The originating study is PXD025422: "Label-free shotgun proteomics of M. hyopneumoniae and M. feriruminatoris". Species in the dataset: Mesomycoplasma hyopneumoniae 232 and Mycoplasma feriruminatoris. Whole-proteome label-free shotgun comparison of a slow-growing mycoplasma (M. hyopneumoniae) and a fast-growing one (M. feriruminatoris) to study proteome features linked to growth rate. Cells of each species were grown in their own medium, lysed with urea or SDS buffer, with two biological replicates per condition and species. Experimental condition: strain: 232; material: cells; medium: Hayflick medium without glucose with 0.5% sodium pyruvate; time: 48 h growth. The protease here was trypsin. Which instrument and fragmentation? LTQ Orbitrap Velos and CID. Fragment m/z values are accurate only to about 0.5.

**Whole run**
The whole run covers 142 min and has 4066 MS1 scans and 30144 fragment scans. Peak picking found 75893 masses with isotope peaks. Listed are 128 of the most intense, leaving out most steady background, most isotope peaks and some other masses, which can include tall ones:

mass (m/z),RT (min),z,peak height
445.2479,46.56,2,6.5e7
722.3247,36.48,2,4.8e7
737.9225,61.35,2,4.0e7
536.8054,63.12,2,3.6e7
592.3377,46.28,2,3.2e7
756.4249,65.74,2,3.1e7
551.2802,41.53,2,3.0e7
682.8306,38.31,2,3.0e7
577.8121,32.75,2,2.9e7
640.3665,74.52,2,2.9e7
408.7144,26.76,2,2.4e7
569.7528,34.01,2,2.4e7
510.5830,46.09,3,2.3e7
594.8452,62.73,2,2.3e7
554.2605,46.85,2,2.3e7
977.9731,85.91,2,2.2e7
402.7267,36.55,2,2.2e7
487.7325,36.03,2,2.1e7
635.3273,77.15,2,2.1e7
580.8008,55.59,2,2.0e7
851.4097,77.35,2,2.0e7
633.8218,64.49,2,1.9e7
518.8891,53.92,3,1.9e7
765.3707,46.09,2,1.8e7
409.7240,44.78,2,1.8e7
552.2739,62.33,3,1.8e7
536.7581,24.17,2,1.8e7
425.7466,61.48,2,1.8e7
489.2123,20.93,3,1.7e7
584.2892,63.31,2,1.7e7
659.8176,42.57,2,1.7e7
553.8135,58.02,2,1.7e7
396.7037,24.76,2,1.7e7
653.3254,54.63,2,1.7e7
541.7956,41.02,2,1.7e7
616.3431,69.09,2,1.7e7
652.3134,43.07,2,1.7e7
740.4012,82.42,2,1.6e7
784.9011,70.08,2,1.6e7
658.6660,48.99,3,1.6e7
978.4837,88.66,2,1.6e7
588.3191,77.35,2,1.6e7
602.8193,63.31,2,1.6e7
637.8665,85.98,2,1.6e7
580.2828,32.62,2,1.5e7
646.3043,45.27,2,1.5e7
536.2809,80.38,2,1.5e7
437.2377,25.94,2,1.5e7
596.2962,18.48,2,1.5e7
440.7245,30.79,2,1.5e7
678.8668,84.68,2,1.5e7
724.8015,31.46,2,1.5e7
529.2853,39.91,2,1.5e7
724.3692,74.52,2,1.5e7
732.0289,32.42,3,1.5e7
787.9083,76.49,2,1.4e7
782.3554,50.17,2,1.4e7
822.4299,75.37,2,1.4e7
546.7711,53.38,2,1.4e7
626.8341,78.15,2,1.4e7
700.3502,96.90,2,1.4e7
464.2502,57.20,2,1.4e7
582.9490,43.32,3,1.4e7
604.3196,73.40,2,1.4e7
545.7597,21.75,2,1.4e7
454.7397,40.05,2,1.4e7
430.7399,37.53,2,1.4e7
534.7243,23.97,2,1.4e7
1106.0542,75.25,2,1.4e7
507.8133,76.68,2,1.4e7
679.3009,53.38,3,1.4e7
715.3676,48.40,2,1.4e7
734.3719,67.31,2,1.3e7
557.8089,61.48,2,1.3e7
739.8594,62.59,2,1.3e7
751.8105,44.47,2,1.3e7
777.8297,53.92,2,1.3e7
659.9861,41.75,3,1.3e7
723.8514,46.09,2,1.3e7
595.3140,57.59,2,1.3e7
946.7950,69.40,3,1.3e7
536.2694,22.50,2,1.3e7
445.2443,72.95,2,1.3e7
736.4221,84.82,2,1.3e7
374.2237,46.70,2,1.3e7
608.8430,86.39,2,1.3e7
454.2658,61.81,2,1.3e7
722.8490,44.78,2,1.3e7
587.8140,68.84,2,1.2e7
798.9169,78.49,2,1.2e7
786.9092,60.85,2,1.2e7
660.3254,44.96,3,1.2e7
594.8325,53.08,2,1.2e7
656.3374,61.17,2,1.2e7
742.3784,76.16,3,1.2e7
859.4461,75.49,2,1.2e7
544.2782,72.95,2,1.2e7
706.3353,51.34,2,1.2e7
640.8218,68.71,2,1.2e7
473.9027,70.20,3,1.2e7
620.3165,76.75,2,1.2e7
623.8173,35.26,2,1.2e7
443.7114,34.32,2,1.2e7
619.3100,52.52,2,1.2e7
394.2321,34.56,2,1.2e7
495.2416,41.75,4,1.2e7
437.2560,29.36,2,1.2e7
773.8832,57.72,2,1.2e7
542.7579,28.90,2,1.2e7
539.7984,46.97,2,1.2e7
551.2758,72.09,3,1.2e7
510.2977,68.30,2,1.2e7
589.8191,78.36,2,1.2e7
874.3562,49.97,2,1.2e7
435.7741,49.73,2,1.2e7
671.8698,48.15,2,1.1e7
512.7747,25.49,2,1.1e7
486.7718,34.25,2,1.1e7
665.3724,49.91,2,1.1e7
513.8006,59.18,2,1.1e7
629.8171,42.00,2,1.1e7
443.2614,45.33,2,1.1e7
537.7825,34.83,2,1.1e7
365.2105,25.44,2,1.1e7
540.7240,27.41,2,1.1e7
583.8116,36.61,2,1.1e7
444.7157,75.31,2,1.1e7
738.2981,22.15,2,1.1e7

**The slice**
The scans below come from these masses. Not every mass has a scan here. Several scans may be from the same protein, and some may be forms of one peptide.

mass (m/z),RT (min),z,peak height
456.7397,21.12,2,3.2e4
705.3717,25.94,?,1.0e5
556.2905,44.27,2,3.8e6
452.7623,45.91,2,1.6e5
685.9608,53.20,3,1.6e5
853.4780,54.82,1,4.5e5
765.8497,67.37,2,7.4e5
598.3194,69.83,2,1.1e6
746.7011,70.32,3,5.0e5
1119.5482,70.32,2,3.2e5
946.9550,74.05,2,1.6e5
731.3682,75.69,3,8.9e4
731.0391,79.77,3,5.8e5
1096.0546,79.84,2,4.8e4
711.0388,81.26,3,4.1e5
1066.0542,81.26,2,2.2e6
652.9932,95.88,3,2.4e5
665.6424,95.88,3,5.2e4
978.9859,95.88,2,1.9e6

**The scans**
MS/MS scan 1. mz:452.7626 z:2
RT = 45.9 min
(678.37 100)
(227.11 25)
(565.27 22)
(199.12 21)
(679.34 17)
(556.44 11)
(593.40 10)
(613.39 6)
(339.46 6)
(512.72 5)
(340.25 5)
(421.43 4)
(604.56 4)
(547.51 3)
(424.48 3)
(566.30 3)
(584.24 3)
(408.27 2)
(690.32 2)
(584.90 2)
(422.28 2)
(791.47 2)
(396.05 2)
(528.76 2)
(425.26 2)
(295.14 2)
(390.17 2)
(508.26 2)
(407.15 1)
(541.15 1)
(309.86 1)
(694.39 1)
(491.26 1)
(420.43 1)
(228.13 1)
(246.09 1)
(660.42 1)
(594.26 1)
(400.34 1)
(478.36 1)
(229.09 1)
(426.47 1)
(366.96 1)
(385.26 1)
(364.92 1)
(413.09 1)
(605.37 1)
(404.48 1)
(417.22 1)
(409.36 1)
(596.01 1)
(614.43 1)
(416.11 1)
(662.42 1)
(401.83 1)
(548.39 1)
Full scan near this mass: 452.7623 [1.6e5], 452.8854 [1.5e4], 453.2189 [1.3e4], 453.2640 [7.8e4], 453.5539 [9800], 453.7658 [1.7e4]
Match: IIIGDM[Oxidation]VK
Match confidence: firm, 99%
From: Translation initiation factor IF-1 (infA, Q601J2, Mesomycoplasma hyopneumoniae)
Peak annotations:
* 199.12 = a2
* 227.11 = b2
* 565.27 = y5
* 566.30 = y5 13C
* 678.37 = y6
* 679.34 = y6 13C
* 791.47 = y7

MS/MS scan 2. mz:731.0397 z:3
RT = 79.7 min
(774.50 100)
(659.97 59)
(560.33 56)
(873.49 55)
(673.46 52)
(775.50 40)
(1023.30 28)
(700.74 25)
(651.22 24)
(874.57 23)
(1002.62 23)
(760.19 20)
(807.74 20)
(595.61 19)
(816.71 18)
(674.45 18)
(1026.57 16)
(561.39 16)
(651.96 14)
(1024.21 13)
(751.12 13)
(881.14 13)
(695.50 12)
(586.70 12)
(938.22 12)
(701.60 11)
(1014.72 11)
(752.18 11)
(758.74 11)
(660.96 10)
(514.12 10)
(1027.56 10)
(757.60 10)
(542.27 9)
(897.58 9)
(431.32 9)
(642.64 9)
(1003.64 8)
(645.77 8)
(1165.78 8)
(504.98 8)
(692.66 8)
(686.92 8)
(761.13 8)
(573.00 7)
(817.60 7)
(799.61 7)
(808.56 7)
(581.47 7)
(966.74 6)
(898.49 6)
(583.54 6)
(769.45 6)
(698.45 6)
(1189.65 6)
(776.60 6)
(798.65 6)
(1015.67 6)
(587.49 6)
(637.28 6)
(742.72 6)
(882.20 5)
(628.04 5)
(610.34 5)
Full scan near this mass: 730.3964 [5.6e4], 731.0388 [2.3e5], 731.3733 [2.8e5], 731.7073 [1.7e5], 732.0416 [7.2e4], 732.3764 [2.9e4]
Match: VTHVFNAQEYEVTLENGIK
Match confidence: firm, 99%
From: Translation initiation factor IF-1 (infA, Q601J2, Mesomycoplasma hyopneumoniae)
Peak annotations:
* 431.32 = y4
* 504.98 = b9-H2O^2+
* 514.12 = b9^2+
* 560.33 = y5
* 561.39 = y5 13C
* 583.54 = y10^2+
* 595.61 = b10^2+
* 659.97 = b11^2+
* 673.46 = y6
* 674.45 = y6 13C
* 698.45 = b6
* 751.12 = b13-H2O^2+
* 760.19 = b13^2+
* 769.45 = b7
* 774.50 = y7
* 775.50 = y7 13C
* 816.71 = b14^2+
* 873.49 = y8
* 874.57 = y8 13C
* 881.14 = b15^2+
* 897.58 = b8
* 898.49 = b8 13C
* 938.22 = b16^2+
* 966.74 = b17^2+
* 1002.62 = y9
* 1003.64 = y9 13C
* 1023.30 = b18^2+
* 1026.57 = b9
* 1027.56 = b9 13C
* 1165.78 = y10
* 1189.65 = b10

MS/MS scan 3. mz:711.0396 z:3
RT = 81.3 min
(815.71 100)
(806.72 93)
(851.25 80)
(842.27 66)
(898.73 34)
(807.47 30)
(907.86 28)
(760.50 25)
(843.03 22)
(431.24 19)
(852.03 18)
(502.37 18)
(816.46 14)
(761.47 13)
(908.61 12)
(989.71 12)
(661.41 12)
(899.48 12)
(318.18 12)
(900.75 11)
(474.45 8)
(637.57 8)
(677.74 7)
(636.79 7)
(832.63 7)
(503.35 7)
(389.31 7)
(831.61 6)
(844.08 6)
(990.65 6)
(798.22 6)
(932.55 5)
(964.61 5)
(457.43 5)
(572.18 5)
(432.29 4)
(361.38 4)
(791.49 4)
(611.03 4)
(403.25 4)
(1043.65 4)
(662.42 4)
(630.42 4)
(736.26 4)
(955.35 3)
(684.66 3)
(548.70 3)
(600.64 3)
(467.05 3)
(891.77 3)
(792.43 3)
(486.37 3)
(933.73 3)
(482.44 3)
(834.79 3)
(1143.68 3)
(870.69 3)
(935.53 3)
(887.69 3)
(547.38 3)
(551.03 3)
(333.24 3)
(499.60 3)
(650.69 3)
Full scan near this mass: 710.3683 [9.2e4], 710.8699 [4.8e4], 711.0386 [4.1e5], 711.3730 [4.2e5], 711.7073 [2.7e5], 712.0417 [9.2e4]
Match: GFIIAPENGSGVGTAVNTIADK
Match confidence: firm, 99%
From: 46 kDa surface antigen (p46, P0C0J7, Mesomycoplasma hyopneumoniae)
Peak annotations:
* 318.18 = b3
* 333.24 = y3
* 431.24 = b4
* 432.29 = b4 13C
* 502.37 = b5
* 503.35 = b5 13C
* 547.38 = y5
* 661.41 = y6
* 662.42 = y6 13C
* 760.50 = y7
* 761.47 = y7 13C
* 815.71 = y17^2+
* 831.61 = y8
* 851.25 = y18^2+
* 898.73 = y19-H2O^2+
* 899.48 = b9
* 907.86 = y19^2+
* 932.55 = y9
* 933.73 = y9 13C
* 935.53 = b20^2+
* 989.71 = y10
* 990.65 = y10 13C
* 1043.65 = b11

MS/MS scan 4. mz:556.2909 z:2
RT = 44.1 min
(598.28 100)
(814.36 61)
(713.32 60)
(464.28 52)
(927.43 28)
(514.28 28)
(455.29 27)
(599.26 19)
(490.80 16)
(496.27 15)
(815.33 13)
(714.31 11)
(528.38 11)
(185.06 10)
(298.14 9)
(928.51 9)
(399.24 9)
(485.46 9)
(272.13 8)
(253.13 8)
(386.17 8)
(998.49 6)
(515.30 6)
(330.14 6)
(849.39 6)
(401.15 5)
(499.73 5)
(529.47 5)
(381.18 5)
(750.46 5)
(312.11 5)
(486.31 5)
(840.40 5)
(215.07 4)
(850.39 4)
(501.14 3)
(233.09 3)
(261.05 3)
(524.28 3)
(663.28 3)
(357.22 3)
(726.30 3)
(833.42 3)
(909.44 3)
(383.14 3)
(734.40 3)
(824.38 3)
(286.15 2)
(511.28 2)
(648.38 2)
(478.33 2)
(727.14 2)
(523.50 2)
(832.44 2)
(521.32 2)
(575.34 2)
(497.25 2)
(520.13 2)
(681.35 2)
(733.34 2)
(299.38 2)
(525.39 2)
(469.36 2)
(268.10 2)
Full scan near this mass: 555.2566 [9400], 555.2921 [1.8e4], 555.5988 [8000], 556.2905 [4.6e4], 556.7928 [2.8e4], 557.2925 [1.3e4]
Match: IALTDPDNPR
Match confidence: firm, 99%
From: 46 kDa surface antigen (p46, P0C0J7, Mesomycoplasma hyopneumoniae)
Peak annotations:
* 185.06 = b2
* 272.13 = y2
* 298.14 = b3
* 357.22 = y6^2+
* 381.18 = b4-H2O
* 386.17 = y3
* 399.24 = b4
* 455.29 = y8-H2O^2+
* 464.28 = y8^2+
* 490.80 = y9-H2O^2+
* 496.27 = b5-H2O
* 497.25 = b5-H2O 13C
* 499.73 = y9^2+
* 501.14 = y4
* 514.28 = b5
* 515.30 = b5 13C
* 598.28 = y5
* 599.26 = y5 13C
* 713.32 = y6
* 714.31 = y6 13C
* 726.30 = b7
* 814.36 = y7
* 815.33 = y7 13C
* 840.40 = b8
* 927.43 = y8
* 928.51 = y8 13C
* 998.49 = y9

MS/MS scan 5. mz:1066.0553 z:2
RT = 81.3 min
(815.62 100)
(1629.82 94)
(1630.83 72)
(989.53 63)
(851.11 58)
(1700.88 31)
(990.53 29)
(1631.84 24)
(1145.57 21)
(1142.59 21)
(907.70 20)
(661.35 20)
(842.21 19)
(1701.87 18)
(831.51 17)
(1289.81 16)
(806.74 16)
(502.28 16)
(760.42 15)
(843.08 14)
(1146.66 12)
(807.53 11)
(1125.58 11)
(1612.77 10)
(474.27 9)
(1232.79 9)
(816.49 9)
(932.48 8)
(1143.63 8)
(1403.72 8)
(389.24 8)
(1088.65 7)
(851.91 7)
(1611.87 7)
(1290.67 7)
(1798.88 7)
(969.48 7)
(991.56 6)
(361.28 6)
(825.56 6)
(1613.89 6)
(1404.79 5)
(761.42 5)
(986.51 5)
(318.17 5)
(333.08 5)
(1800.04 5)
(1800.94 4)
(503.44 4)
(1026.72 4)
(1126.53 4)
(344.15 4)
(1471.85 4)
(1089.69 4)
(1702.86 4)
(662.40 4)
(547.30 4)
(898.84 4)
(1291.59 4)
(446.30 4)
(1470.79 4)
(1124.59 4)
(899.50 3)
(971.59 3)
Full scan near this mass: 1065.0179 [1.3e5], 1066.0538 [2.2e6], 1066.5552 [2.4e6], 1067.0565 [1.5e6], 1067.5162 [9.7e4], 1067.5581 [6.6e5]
The same neutral mass as scan 3, at another charge and at about the same time. The peaks in common include scan 3's y6, y7, y8, y9, y10, y17^2+, y18^2+ and y19^2+.
Match: GFIIAPENGSGVGTAVNTIADK
Match confidence: firm, 99%
From: 46 kDa surface antigen (p46, P0C0J7, Mesomycoplasma hyopneumoniae)
Peak annotations:
* 318.17 = b3
* 333.08 = y3
* 446.30 = y4
* 474.27 = a5
* 502.28 = b5
* 503.44 = b5 13C
* 547.30 = y5
* 661.35 = y6
* 662.40 = y6 13C
* 760.42 = y7
* 761.42 = y7 13C
* 815.62 = y17^2+
* 825.56 = b8-NH3
* 831.51 = y8
* 851.11 = y18^2+
* 899.50 = b9
* 907.70 = y19^2+
* 932.48 = y9
* 969.48 = b10-NH3
* 971.59 = y10-H2O
* 986.51 = b10
* 989.53 = y10
* 990.53 = y10 13C
* 1088.65 = y11
* 1089.69 = y11 13C
* 1124.59 = b12-H2O
* 1125.58 = b12-NH3
* 1126.53 = b12-NH3 13C
* 1142.59 = b12
* 1143.63 = b12 13C
* 1145.57 = y12
* 1146.66 = y12 13C
* 1232.79 = y13
* 1289.81 = y14
* 1290.67 = y14 13C
* 1403.72 = y15
* 1404.79 = y15 13C
* 1470.79 = b16
* 1471.85 = b16 13C
* 1611.87 = y17-H2O
* 1612.77 = y17-NH3
* 1613.89 = y17-NH3 13C
* 1629.82 = y17
* 1630.83 = y17 13C
* 1700.88 = y18
* 1701.87 = y18 13C
* 1798.88 = b19
* 1800.04 = b19 13C

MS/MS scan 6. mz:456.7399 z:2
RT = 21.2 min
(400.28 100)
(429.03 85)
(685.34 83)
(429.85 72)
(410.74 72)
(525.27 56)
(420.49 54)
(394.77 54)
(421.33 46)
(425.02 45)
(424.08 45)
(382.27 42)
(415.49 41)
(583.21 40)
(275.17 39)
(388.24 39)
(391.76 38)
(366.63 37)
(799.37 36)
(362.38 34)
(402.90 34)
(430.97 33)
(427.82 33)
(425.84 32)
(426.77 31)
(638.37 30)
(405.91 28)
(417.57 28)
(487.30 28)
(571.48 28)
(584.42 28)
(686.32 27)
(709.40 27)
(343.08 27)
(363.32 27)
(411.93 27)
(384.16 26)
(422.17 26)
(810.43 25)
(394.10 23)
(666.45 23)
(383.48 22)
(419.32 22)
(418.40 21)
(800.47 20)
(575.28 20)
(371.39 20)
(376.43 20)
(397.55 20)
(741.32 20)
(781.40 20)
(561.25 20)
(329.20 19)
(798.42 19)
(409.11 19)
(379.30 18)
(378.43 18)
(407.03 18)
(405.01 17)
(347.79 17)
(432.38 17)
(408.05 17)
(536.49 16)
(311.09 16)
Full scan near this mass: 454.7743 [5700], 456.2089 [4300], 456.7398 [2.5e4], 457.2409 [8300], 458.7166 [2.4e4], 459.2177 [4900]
Match: LNC[Carbamidomethyl]HIAGK
Match confidence: firm, 99%
From: Translation initiation factor IF-1 (infA, Q601J2, Mesomycoplasma hyopneumoniae)
Peak annotations:
* 275.17 = y3
* 388.24 = y4
* 400.28 = y7^2+
* 525.27 = y5
* 638.37 = b5
* 685.34 = y6
* 686.32 = y6 13C
* 709.40 = b6
* 799.37 = y7
* 800.47 = y7 13C

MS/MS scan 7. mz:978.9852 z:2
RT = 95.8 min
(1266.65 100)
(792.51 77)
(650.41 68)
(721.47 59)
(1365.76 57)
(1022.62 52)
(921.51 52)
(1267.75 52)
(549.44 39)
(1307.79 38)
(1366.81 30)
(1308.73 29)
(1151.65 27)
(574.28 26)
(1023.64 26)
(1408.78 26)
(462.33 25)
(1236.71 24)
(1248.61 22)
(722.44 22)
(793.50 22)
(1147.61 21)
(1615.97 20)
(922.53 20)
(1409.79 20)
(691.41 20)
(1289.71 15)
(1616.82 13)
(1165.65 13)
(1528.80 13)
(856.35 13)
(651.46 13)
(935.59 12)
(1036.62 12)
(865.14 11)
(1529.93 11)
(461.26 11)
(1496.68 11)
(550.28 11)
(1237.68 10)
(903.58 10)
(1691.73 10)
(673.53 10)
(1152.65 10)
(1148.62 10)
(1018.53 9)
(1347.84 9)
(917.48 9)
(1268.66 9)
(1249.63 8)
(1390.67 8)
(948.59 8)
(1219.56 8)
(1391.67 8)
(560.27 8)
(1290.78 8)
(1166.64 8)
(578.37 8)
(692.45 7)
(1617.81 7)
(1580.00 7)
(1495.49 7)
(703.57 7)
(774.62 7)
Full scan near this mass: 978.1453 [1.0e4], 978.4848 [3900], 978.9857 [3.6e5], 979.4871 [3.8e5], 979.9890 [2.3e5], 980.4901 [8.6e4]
Match: DIISYVDETEAATSTITK
Match confidence: firm, 99%
From: 46 kDa surface antigen (p46, P0C0J7, Mesomycoplasma hyopneumoniae)
Peak annotations:
* 461.26 = y9^2+
* 462.33 = y4
* 549.44 = y5
* 550.28 = y5 13C
* 574.28 = b5-H2O
* 650.41 = y6
* 651.46 = y6 13C
* 673.53 = b6-H2O
* 691.41 = b6
* 692.45 = b6 13C
* 703.57 = y7-H2O
* 721.47 = y7
* 722.44 = y7 13C
* 774.62 = y8-H2O
* 792.51 = y8
* 793.50 = y8 13C
* 865.14 = y16^2+
* 903.58 = y9-H2O
* 917.48 = b8-H2O
* 921.51 = y9
* 922.53 = y9 13C
* 935.59 = b8
* 1018.53 = b9-H2O
* 1022.62 = y10
* 1023.64 = y10 13C
* 1036.62 = b9
* 1147.61 = b10-H2O
* 1148.62 = b10-H2O 13C
* 1151.65 = y11
* 1152.65 = y11 13C
* 1165.65 = b10
* 1166.64 = b10 13C
* 1236.71 = b11
* 1237.68 = b11 13C
* 1266.65 = y12
* 1267.75 = y12 13C
* 1289.71 = b12-H2O
* 1290.78 = b12-H2O 13C
* 1307.79 = b12
* 1308.73 = b12 13C
* 1365.76 = y13
* 1366.81 = y13 13C
* 1390.67 = b13-H2O
* 1391.67 = b13-H2O 13C
* 1408.78 = b13
* 1409.79 = b13 13C
* 1528.80 = y14
* 1529.93 = y14 13C
* 1615.97 = y15
* 1616.82 = y15 13C

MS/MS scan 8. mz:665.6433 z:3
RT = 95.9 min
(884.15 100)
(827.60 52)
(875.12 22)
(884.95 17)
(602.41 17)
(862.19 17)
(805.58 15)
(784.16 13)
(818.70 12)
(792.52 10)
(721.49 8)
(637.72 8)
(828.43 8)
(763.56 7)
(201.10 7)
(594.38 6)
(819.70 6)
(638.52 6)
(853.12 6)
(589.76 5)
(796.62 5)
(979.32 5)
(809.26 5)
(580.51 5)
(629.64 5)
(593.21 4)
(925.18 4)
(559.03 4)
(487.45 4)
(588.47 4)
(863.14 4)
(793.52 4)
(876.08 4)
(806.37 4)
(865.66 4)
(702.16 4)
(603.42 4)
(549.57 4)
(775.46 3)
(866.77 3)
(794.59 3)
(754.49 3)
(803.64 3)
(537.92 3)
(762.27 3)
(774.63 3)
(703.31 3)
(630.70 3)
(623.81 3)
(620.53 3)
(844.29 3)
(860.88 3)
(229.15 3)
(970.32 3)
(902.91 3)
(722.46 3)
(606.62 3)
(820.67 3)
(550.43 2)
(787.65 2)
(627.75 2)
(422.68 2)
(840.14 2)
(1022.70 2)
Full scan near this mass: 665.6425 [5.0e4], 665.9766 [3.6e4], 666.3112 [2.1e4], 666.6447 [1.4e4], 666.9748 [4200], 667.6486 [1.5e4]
Compared with scan 7, the neutral mass is about 37.95 Da heavier. The peaks in common include scan 7's y7 and y8. Shifted by that mass, divided by the ion's charge: that scan's y16^2+ to 884.15.
Match: DIISYVDETEAATSTITK with a calcium ion in place of two protons (+37.947 Da) (unlocalised)
Match confidence: good, 90%
From: 46 kDa surface antigen (p46, P0C0J7, Mesomycoplasma hyopneumoniae)
Peak annotations:
* 201.10 = a2
* 229.15 = b2
* 602.41 = b10^2+
* 721.49 = y7
* 722.46 = y7 13C
* 784.16 = y14^2+
* 792.52 = y8
* 793.52 = y8 13C
* 818.70 = y15-H2O^2+ or y15-NH3^2+
* 827.60 = y15^2+
* 844.29 = b7
* 884.15 = y16^2+

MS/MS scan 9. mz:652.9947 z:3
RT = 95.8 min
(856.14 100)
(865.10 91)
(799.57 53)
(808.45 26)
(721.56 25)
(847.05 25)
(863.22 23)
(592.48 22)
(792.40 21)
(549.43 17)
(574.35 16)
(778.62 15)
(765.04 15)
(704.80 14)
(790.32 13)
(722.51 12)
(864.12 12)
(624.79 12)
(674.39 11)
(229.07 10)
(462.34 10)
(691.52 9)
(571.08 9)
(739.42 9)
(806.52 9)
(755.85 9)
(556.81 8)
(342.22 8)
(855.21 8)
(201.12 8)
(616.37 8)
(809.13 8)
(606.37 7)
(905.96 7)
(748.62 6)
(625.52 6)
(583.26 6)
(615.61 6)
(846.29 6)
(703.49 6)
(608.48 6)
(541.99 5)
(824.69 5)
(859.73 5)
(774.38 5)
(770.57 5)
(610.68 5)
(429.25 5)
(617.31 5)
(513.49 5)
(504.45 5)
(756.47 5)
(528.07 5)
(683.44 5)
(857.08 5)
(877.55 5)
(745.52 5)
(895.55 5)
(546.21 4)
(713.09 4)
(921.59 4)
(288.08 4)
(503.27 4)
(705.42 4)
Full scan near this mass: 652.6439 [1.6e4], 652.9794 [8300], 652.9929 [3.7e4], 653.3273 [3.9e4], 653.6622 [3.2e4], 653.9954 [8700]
Same neutral mass as scan 7, in a different charge state and at about the same time. Recurring here: that scan's b6, y4, y5, y7, y8 and y16^2+.
Match: DIISYVDETEAATSTITK
Match confidence: firm, 99%
From: 46 kDa surface antigen (p46, P0C0J7, Mesomycoplasma hyopneumoniae)
Peak annotations:
* 201.12 = a2
* 229.07 = b2
* 342.22 = b3
* 429.25 = b4
* 462.34 = y4
* 549.43 = y5
* 574.35 = b5-H2O or b10-H2O^2+
* 592.48 = b5
* 683.44 = y13^2+
* 691.52 = b6
* 703.49 = y7-H2O
* 704.80 = b13^2+
* 721.56 = y7
* 722.51 = y7 13C
* 739.42 = b14-H2O^2+
* 748.62 = b14^2+
* 765.04 = y14^2+
* 792.40 = y8
* 806.52 = b7
* 808.45 = y15^2+
* 865.10 = y16^2+

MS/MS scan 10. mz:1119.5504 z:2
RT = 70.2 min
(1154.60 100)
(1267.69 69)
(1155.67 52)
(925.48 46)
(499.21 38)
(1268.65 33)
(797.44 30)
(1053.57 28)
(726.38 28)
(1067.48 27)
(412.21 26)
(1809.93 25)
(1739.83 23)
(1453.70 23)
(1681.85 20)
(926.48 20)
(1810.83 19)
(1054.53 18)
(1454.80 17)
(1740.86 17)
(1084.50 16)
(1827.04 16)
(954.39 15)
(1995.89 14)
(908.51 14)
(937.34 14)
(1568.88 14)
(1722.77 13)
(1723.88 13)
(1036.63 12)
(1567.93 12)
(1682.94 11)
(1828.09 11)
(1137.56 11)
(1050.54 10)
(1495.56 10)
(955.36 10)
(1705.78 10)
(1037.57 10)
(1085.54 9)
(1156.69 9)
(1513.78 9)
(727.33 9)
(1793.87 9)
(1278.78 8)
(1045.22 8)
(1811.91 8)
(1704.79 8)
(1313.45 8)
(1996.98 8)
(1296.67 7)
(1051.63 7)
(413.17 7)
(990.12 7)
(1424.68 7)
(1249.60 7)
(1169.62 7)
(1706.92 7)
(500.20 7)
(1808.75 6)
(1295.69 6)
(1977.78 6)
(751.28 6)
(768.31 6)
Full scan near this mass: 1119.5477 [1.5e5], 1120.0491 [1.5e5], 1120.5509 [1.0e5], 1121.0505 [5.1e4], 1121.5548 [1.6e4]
Match: NQDAQNNWLTQQANLSPAPK
Match confidence: firm, 99%
From: 46 kDa surface antigen (p46, P0C0J7, Mesomycoplasma hyopneumoniae)
Peak annotations:
* 412.21 = y4
* 413.17 = y4 13C
* 499.21 = y5
* 500.20 = y5 13C
* 726.38 = y7
* 727.33 = y7 13C
* 768.31 = b7-NH3
* 797.44 = y8
* 908.51 = y9-NH3
* 925.48 = y9
* 926.48 = y9 13C
* 954.39 = b8-NH3
* 955.36 = b8-NH3 13C
* 1053.57 = y10
* 1054.53 = y10 13C
* 1067.48 = b9-NH3
* 1084.50 = b9
* 1085.54 = b9 13C
* 1137.56 = y11-NH3
* 1154.60 = y11
* 1155.67 = y11 13C
* 1249.60 = y12-H2O
* 1267.69 = y12
* 1268.65 = y12 13C
* 1295.69 = b11-H2O
* 1296.67 = b11-NH3
* 1313.45 = b11
* 1424.68 = b12-NH3
* 1453.70 = y13
* 1454.80 = y13 13C
* 1495.56 = b13-NH3
* 1567.93 = y14
* 1568.88 = y14 13C
* 1681.85 = y15
* 1682.94 = y15 13C
* 1722.77 = b15-NH3
* 1723.88 = b15-NH3 13C
* 1739.83 = b15
* 1740.86 = b15 13C
* 1808.75 = b16-H2O
* 1809.93 = y16
* 1810.83 = y16 13C
* 1995.89 = y18
* 1996.98 = y18 13C

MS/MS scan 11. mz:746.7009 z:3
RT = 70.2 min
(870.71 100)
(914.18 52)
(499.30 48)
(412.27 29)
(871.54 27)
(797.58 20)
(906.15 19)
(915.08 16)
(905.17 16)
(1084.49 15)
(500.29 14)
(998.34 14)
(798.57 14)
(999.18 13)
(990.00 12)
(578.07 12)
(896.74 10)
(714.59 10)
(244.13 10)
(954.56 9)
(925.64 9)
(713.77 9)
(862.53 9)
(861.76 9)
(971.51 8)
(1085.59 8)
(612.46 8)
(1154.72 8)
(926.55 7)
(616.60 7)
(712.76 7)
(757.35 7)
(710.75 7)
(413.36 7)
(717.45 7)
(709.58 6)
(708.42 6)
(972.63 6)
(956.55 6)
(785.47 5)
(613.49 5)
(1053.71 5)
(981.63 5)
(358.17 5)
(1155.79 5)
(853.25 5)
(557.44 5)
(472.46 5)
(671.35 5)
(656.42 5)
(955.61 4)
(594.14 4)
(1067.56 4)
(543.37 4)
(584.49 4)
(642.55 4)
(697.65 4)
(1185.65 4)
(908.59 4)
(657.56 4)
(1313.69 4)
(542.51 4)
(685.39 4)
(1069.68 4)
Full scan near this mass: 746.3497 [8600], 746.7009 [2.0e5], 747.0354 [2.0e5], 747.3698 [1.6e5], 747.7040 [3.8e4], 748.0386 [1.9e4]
The same neutral mass as scan 10, at another charge and at about the same time. The peaks in common include scan 10's b9, b11, y4, y5, y8, y9 and y11.
Match: NQDAQNNWLTQQANLSPAPK
Match confidence: firm, 99%
From: 46 kDa surface antigen (p46, P0C0J7, Mesomycoplasma hyopneumoniae)
Peak annotations:
* 244.13 = y2
* 358.17 = b3
* 412.27 = y4
* 413.36 = y4 13C
* 499.30 = y5
* 500.29 = y5 13C
* 557.44 = b5
* 578.07 = y11^2+
* 612.46 = y6
* 671.35 = b6
* 708.42 = y7-H2O
* 785.47 = b7
* 797.58 = y8
* 870.71 = b15^2+
* 896.74 = y16-H2O^2+
* 908.59 = y9-NH3
* 914.18 = b16^2+
* 925.64 = y9
* 971.51 = b8
* 972.63 = b8 13C
* 998.34 = b18^2+ or y18^2+
* 1067.56 = b9-NH3
* 1084.49 = b9
* 1085.59 = b9 13C
* 1154.72 = y11
* 1155.79 = y11 13C
* 1185.65 = b10
* 1313.69 = b11

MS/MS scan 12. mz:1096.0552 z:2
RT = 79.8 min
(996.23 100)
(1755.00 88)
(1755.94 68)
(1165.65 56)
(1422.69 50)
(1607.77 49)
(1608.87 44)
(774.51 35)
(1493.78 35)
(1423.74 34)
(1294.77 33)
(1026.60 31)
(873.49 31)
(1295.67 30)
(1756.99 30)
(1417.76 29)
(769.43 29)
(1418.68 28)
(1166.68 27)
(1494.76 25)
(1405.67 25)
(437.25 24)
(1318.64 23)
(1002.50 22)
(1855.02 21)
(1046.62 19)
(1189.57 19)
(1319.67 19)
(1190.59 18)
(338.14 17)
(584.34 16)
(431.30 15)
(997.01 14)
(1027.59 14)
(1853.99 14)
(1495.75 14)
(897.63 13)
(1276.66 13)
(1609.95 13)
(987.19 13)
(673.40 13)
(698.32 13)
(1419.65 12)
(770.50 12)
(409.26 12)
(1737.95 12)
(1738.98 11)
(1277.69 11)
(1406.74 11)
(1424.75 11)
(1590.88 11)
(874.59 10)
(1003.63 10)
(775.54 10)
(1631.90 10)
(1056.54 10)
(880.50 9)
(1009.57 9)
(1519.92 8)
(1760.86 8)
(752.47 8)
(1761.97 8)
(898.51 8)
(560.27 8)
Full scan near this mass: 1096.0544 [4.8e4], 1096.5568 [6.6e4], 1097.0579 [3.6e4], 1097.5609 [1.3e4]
Same neutral mass as scan 2, in a different charge state and at about the same time. Shared peaks include that scan's b10, y4, y5, y6, y7, y8, y9 and y10.
Match: VTHVFNAQEYEVTLENGIK
Match confidence: firm, 99%
From: Translation initiation factor IF-1 (infA, Q601J2, Mesomycoplasma hyopneumoniae)
Peak annotations:
* 338.14 = b3
* 409.26 = a4
* 431.30 = y4
* 437.25 = b4
* 560.27 = y5
* 584.34 = b5
* 673.40 = y6
* 698.32 = b6
* 752.47 = b7-NH3
* 769.43 = b7
* 770.50 = b7 13C
* 774.51 = y7
* 775.54 = y7 13C
* 873.49 = y8
* 874.59 = y8 13C
* 880.50 = b8-NH3
* 897.63 = b8
* 898.51 = b8 13C
* 987.19 = y17-H2O^2+
* 996.23 = y17^2+
* 1002.50 = y9
* 1003.63 = y9 13C
* 1009.57 = b9-NH3
* 1026.60 = b9
* 1027.59 = b9 13C
* 1046.62 = y18^2+
* 1165.65 = y10
* 1166.68 = y10 13C
* 1189.57 = b10
* 1276.66 = y11-H2O
* 1294.77 = y11
* 1295.67 = y11 13C
* 1318.64 = b11
* 1319.67 = b11 13C
* 1405.67 = y12-NH3
* 1406.74 = y12-NH3 13C
* 1417.76 = b12
* 1418.68 = b12 13C
* 1422.69 = y12
* 1423.74 = y12 13C
* 1493.78 = y13
* 1494.76 = y13 13C
* 1590.88 = y14-NH3
* 1607.77 = y14
* 1608.87 = y14 13C
* 1631.90 = b14
* 1737.95 = y15-NH3
* 1738.98 = y15-NH3 13C
* 1755.00 = y15
* 1755.94 = y15 13C
* 1760.86 = b15
* 1761.97 = b15 13C
* 1853.99 = y16

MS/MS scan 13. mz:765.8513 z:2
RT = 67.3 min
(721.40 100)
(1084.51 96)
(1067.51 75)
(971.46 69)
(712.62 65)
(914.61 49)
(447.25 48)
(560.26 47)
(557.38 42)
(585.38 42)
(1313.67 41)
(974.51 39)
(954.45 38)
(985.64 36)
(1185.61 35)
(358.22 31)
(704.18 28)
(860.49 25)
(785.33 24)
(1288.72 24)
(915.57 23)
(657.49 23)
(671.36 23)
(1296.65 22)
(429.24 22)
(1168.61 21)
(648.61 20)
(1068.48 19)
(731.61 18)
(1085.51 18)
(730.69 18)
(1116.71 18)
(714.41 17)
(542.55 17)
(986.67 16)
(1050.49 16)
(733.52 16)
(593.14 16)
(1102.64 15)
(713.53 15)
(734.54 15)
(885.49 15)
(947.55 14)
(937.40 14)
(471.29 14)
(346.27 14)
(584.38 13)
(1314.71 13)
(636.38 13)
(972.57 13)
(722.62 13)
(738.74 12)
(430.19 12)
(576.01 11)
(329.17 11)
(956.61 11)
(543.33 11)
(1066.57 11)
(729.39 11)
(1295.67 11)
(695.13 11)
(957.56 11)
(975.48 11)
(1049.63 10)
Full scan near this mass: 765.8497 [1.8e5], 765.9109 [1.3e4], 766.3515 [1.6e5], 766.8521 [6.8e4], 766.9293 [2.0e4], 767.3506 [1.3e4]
Compared with scan 11, this peptide measures about 707.39 Da lighter. Shared peaks include that scan's b3, b5, b6, b7, b8, b9, b10 and b11. Moved by the same mass: scan 11's y11 to 447.25 (y4 here).
Match: NQDAQNNWLTQQA
Match confidence: firm, 99%
From: 46 kDa surface antigen (p46, P0C0J7, Mesomycoplasma hyopneumoniae)
Peak annotations:
* 329.17 = y3-NH3
* 346.27 = y3
* 358.22 = b3
* 429.24 = b4
* 447.25 = y4
* 557.38 = b5
* 560.26 = y5
* 671.36 = b6
* 729.39 = y6-NH3
* 785.33 = b7
* 860.49 = y7
* 954.45 = b8-NH3
* 971.46 = b8
* 972.57 = b8 13C
* 974.51 = y8
* 975.48 = y8 13C
* 1066.57 = b9-H2O
* 1067.51 = b9-NH3
* 1068.48 = b9-NH3 13C
* 1084.51 = b9
* 1085.51 = b9 13C
* 1102.64 = y9
* 1168.61 = b10-NH3
* 1185.61 = b10
* 1288.72 = y11
* 1295.67 = b11-H2O
* 1296.65 = b11-NH3
* 1313.67 = b11
* 1314.71 = b11 13C

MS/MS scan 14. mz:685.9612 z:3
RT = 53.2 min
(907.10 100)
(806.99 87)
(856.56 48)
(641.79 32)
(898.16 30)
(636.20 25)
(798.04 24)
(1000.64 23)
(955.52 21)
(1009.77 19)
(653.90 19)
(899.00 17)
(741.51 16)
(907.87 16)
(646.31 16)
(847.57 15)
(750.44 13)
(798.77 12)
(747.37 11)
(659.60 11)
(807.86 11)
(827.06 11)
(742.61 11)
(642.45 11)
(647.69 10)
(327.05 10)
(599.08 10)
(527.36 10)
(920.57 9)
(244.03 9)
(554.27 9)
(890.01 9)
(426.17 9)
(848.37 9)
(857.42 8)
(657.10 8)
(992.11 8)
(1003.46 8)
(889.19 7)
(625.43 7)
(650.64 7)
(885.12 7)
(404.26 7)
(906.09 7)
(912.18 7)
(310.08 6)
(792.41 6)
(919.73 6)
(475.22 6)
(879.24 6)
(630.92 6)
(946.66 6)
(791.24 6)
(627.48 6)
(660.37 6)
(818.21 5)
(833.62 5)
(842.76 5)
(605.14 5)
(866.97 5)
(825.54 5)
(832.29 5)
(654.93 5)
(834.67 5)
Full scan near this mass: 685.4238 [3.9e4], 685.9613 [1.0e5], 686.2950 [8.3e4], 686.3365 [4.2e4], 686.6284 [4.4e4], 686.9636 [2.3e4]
Match: no reliable match

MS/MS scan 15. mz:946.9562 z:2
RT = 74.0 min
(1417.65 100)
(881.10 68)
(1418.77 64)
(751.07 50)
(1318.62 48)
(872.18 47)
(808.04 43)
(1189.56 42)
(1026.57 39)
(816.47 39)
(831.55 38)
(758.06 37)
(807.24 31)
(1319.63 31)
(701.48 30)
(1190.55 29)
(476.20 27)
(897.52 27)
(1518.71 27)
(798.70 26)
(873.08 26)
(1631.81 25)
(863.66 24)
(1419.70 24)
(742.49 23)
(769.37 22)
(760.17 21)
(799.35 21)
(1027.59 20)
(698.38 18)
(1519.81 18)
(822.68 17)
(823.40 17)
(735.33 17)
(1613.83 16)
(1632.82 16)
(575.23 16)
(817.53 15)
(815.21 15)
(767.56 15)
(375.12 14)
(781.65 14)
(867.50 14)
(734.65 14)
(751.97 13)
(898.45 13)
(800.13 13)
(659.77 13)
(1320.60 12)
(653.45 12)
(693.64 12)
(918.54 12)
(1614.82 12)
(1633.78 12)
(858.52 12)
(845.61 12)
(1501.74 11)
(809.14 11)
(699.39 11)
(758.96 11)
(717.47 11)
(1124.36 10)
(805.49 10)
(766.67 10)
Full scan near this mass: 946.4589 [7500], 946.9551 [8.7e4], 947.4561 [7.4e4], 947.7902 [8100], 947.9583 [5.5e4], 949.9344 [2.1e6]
Compared with scan 12, the neutral mass is about 298.20 Da lighter. Recurring here: that scan's b6, b7, b9, b10, b11, b12 and b14. Shifted by that mass: scan 12's y6 to 375.12 (y3 here), y7 to 476.20 (y4 here), y8 to 575.23 (y5 here), y10 to 867.50 (y7 here).
Match: VTHVFNAQEYEVTLEN
Match confidence: firm, 99%
From: Translation initiation factor IF-1 (infA, Q601J2, Mesomycoplasma hyopneumoniae)
Peak annotations:
* 375.12 = y3
* 476.20 = y4
* 575.23 = y5
* 659.77 = b11^2+
* 698.38 = b6
* 769.37 = b7
* 816.47 = b14^2+
* 867.50 = y7
* 881.10 = b15^2+
* 897.52 = b8 or y15^2+
* 1026.57 = b9
* 1027.59 = b9 13C
* 1189.56 = b10
* 1190.55 = b10 13C
* 1318.62 = b11
* 1319.63 = b11 13C
* 1417.65 = b12
* 1418.77 = b12 13C
* 1501.74 = b13-NH3
* 1518.71 = b13
* 1519.81 = b13 13C
* 1613.83 = b14-H2O
* 1631.81 = b14
* 1632.82 = b14 13C

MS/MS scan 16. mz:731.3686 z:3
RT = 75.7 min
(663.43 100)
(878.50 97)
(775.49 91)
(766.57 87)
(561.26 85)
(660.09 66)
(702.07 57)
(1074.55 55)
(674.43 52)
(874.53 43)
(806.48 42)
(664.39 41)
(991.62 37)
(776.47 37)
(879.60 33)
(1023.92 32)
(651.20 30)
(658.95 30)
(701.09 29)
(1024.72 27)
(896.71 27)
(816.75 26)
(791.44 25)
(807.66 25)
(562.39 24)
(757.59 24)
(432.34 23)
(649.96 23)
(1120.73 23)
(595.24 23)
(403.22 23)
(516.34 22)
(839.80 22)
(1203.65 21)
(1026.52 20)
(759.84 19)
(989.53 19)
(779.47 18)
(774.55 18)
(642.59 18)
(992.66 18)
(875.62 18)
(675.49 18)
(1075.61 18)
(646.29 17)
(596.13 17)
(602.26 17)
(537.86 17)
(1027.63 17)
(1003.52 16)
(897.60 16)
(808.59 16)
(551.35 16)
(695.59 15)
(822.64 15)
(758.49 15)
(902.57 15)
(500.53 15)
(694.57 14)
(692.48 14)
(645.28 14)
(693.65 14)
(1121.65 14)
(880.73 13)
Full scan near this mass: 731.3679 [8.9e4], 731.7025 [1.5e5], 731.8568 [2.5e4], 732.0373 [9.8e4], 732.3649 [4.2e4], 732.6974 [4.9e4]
Against scan 2, this peptide measures about 0.99 Da heavier. The peaks in common include scan 2's b9, b10^2+, b11^2+, b13^2+ and b14^2+.
Match: VTHVFNAQEYEVTLEN[Deamidated]GIK
Match confidence: good, 95%
From: Translation initiation factor IF-1 (infA, Q601J2, Mesomycoplasma hyopneumoniae)
Peak annotations:
* 432.34 = y4
* 561.26 = y5
* 562.39 = y5 13C
* 595.24 = b10^2+
* 660.09 = b11^2+
* 674.43 = y6
* 675.49 = y6 13C
* 759.84 = b13^2+
* 775.49 = y7
* 776.47 = y7 13C
* 816.75 = b14^2+
* 874.53 = y8
* 875.62 = y8 13C
* 878.50 = y15^2+
* 1003.52 = y9
* 1023.92 = b18^2+
* 1026.52 = b9

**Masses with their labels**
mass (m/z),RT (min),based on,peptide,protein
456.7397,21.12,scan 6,LNC[Carbamidomethyl]HIAGK,infA
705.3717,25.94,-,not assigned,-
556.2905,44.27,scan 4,IALTDPDNPR,p46
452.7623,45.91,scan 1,IIIGDM[Oxidation]VK,infA
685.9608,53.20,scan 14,not assigned,-
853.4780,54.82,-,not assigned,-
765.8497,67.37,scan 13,NQDAQNNWLTQQA,p46
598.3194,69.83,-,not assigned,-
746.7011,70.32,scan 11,NQDAQNNWLTQQANLSPAPK,p46
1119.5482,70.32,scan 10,NQDAQNNWLTQQANLSPAPK,p46
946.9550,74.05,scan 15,VTHVFNAQEYEVTLEN,infA
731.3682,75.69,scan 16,VTHVFNAQEYEVTLEN[Deamidated]GIK,infA
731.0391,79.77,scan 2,VTHVFNAQEYEVTLENGIK,infA
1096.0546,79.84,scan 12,VTHVFNAQEYEVTLENGIK,infA
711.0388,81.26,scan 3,GFIIAPENGSGVGTAVNTIADK,p46
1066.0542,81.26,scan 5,GFIIAPENGSGVGTAVNTIADK,p46
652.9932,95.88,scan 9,DIISYVDETEAATSTITK,p46
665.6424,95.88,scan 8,DIISYVDETEAATSTITK with a calcium ion in place of two protons (+37.947 Da); the site is not settled,p46
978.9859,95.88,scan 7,DIISYVDETEAATSTITK,p46

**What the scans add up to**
- Scans 1, 2, 6, 12, 15 and 16: 4 peptides of Translation initiation factor IF-1 (infA, Q601J2, Mesomycoplasma hyopneumoniae). These scans cover residues 16-42 and 50-57 of its 75 residues.
- Scans 3, 4, 5, 7, 8, 9, 10, 11 and 13: 5 peptides of 46 kDa surface antigen (p46, P0C0J7, Mesomycoplasma hyopneumoniae). These scans cover residues 57-66 and 73-132 of its 416 residues.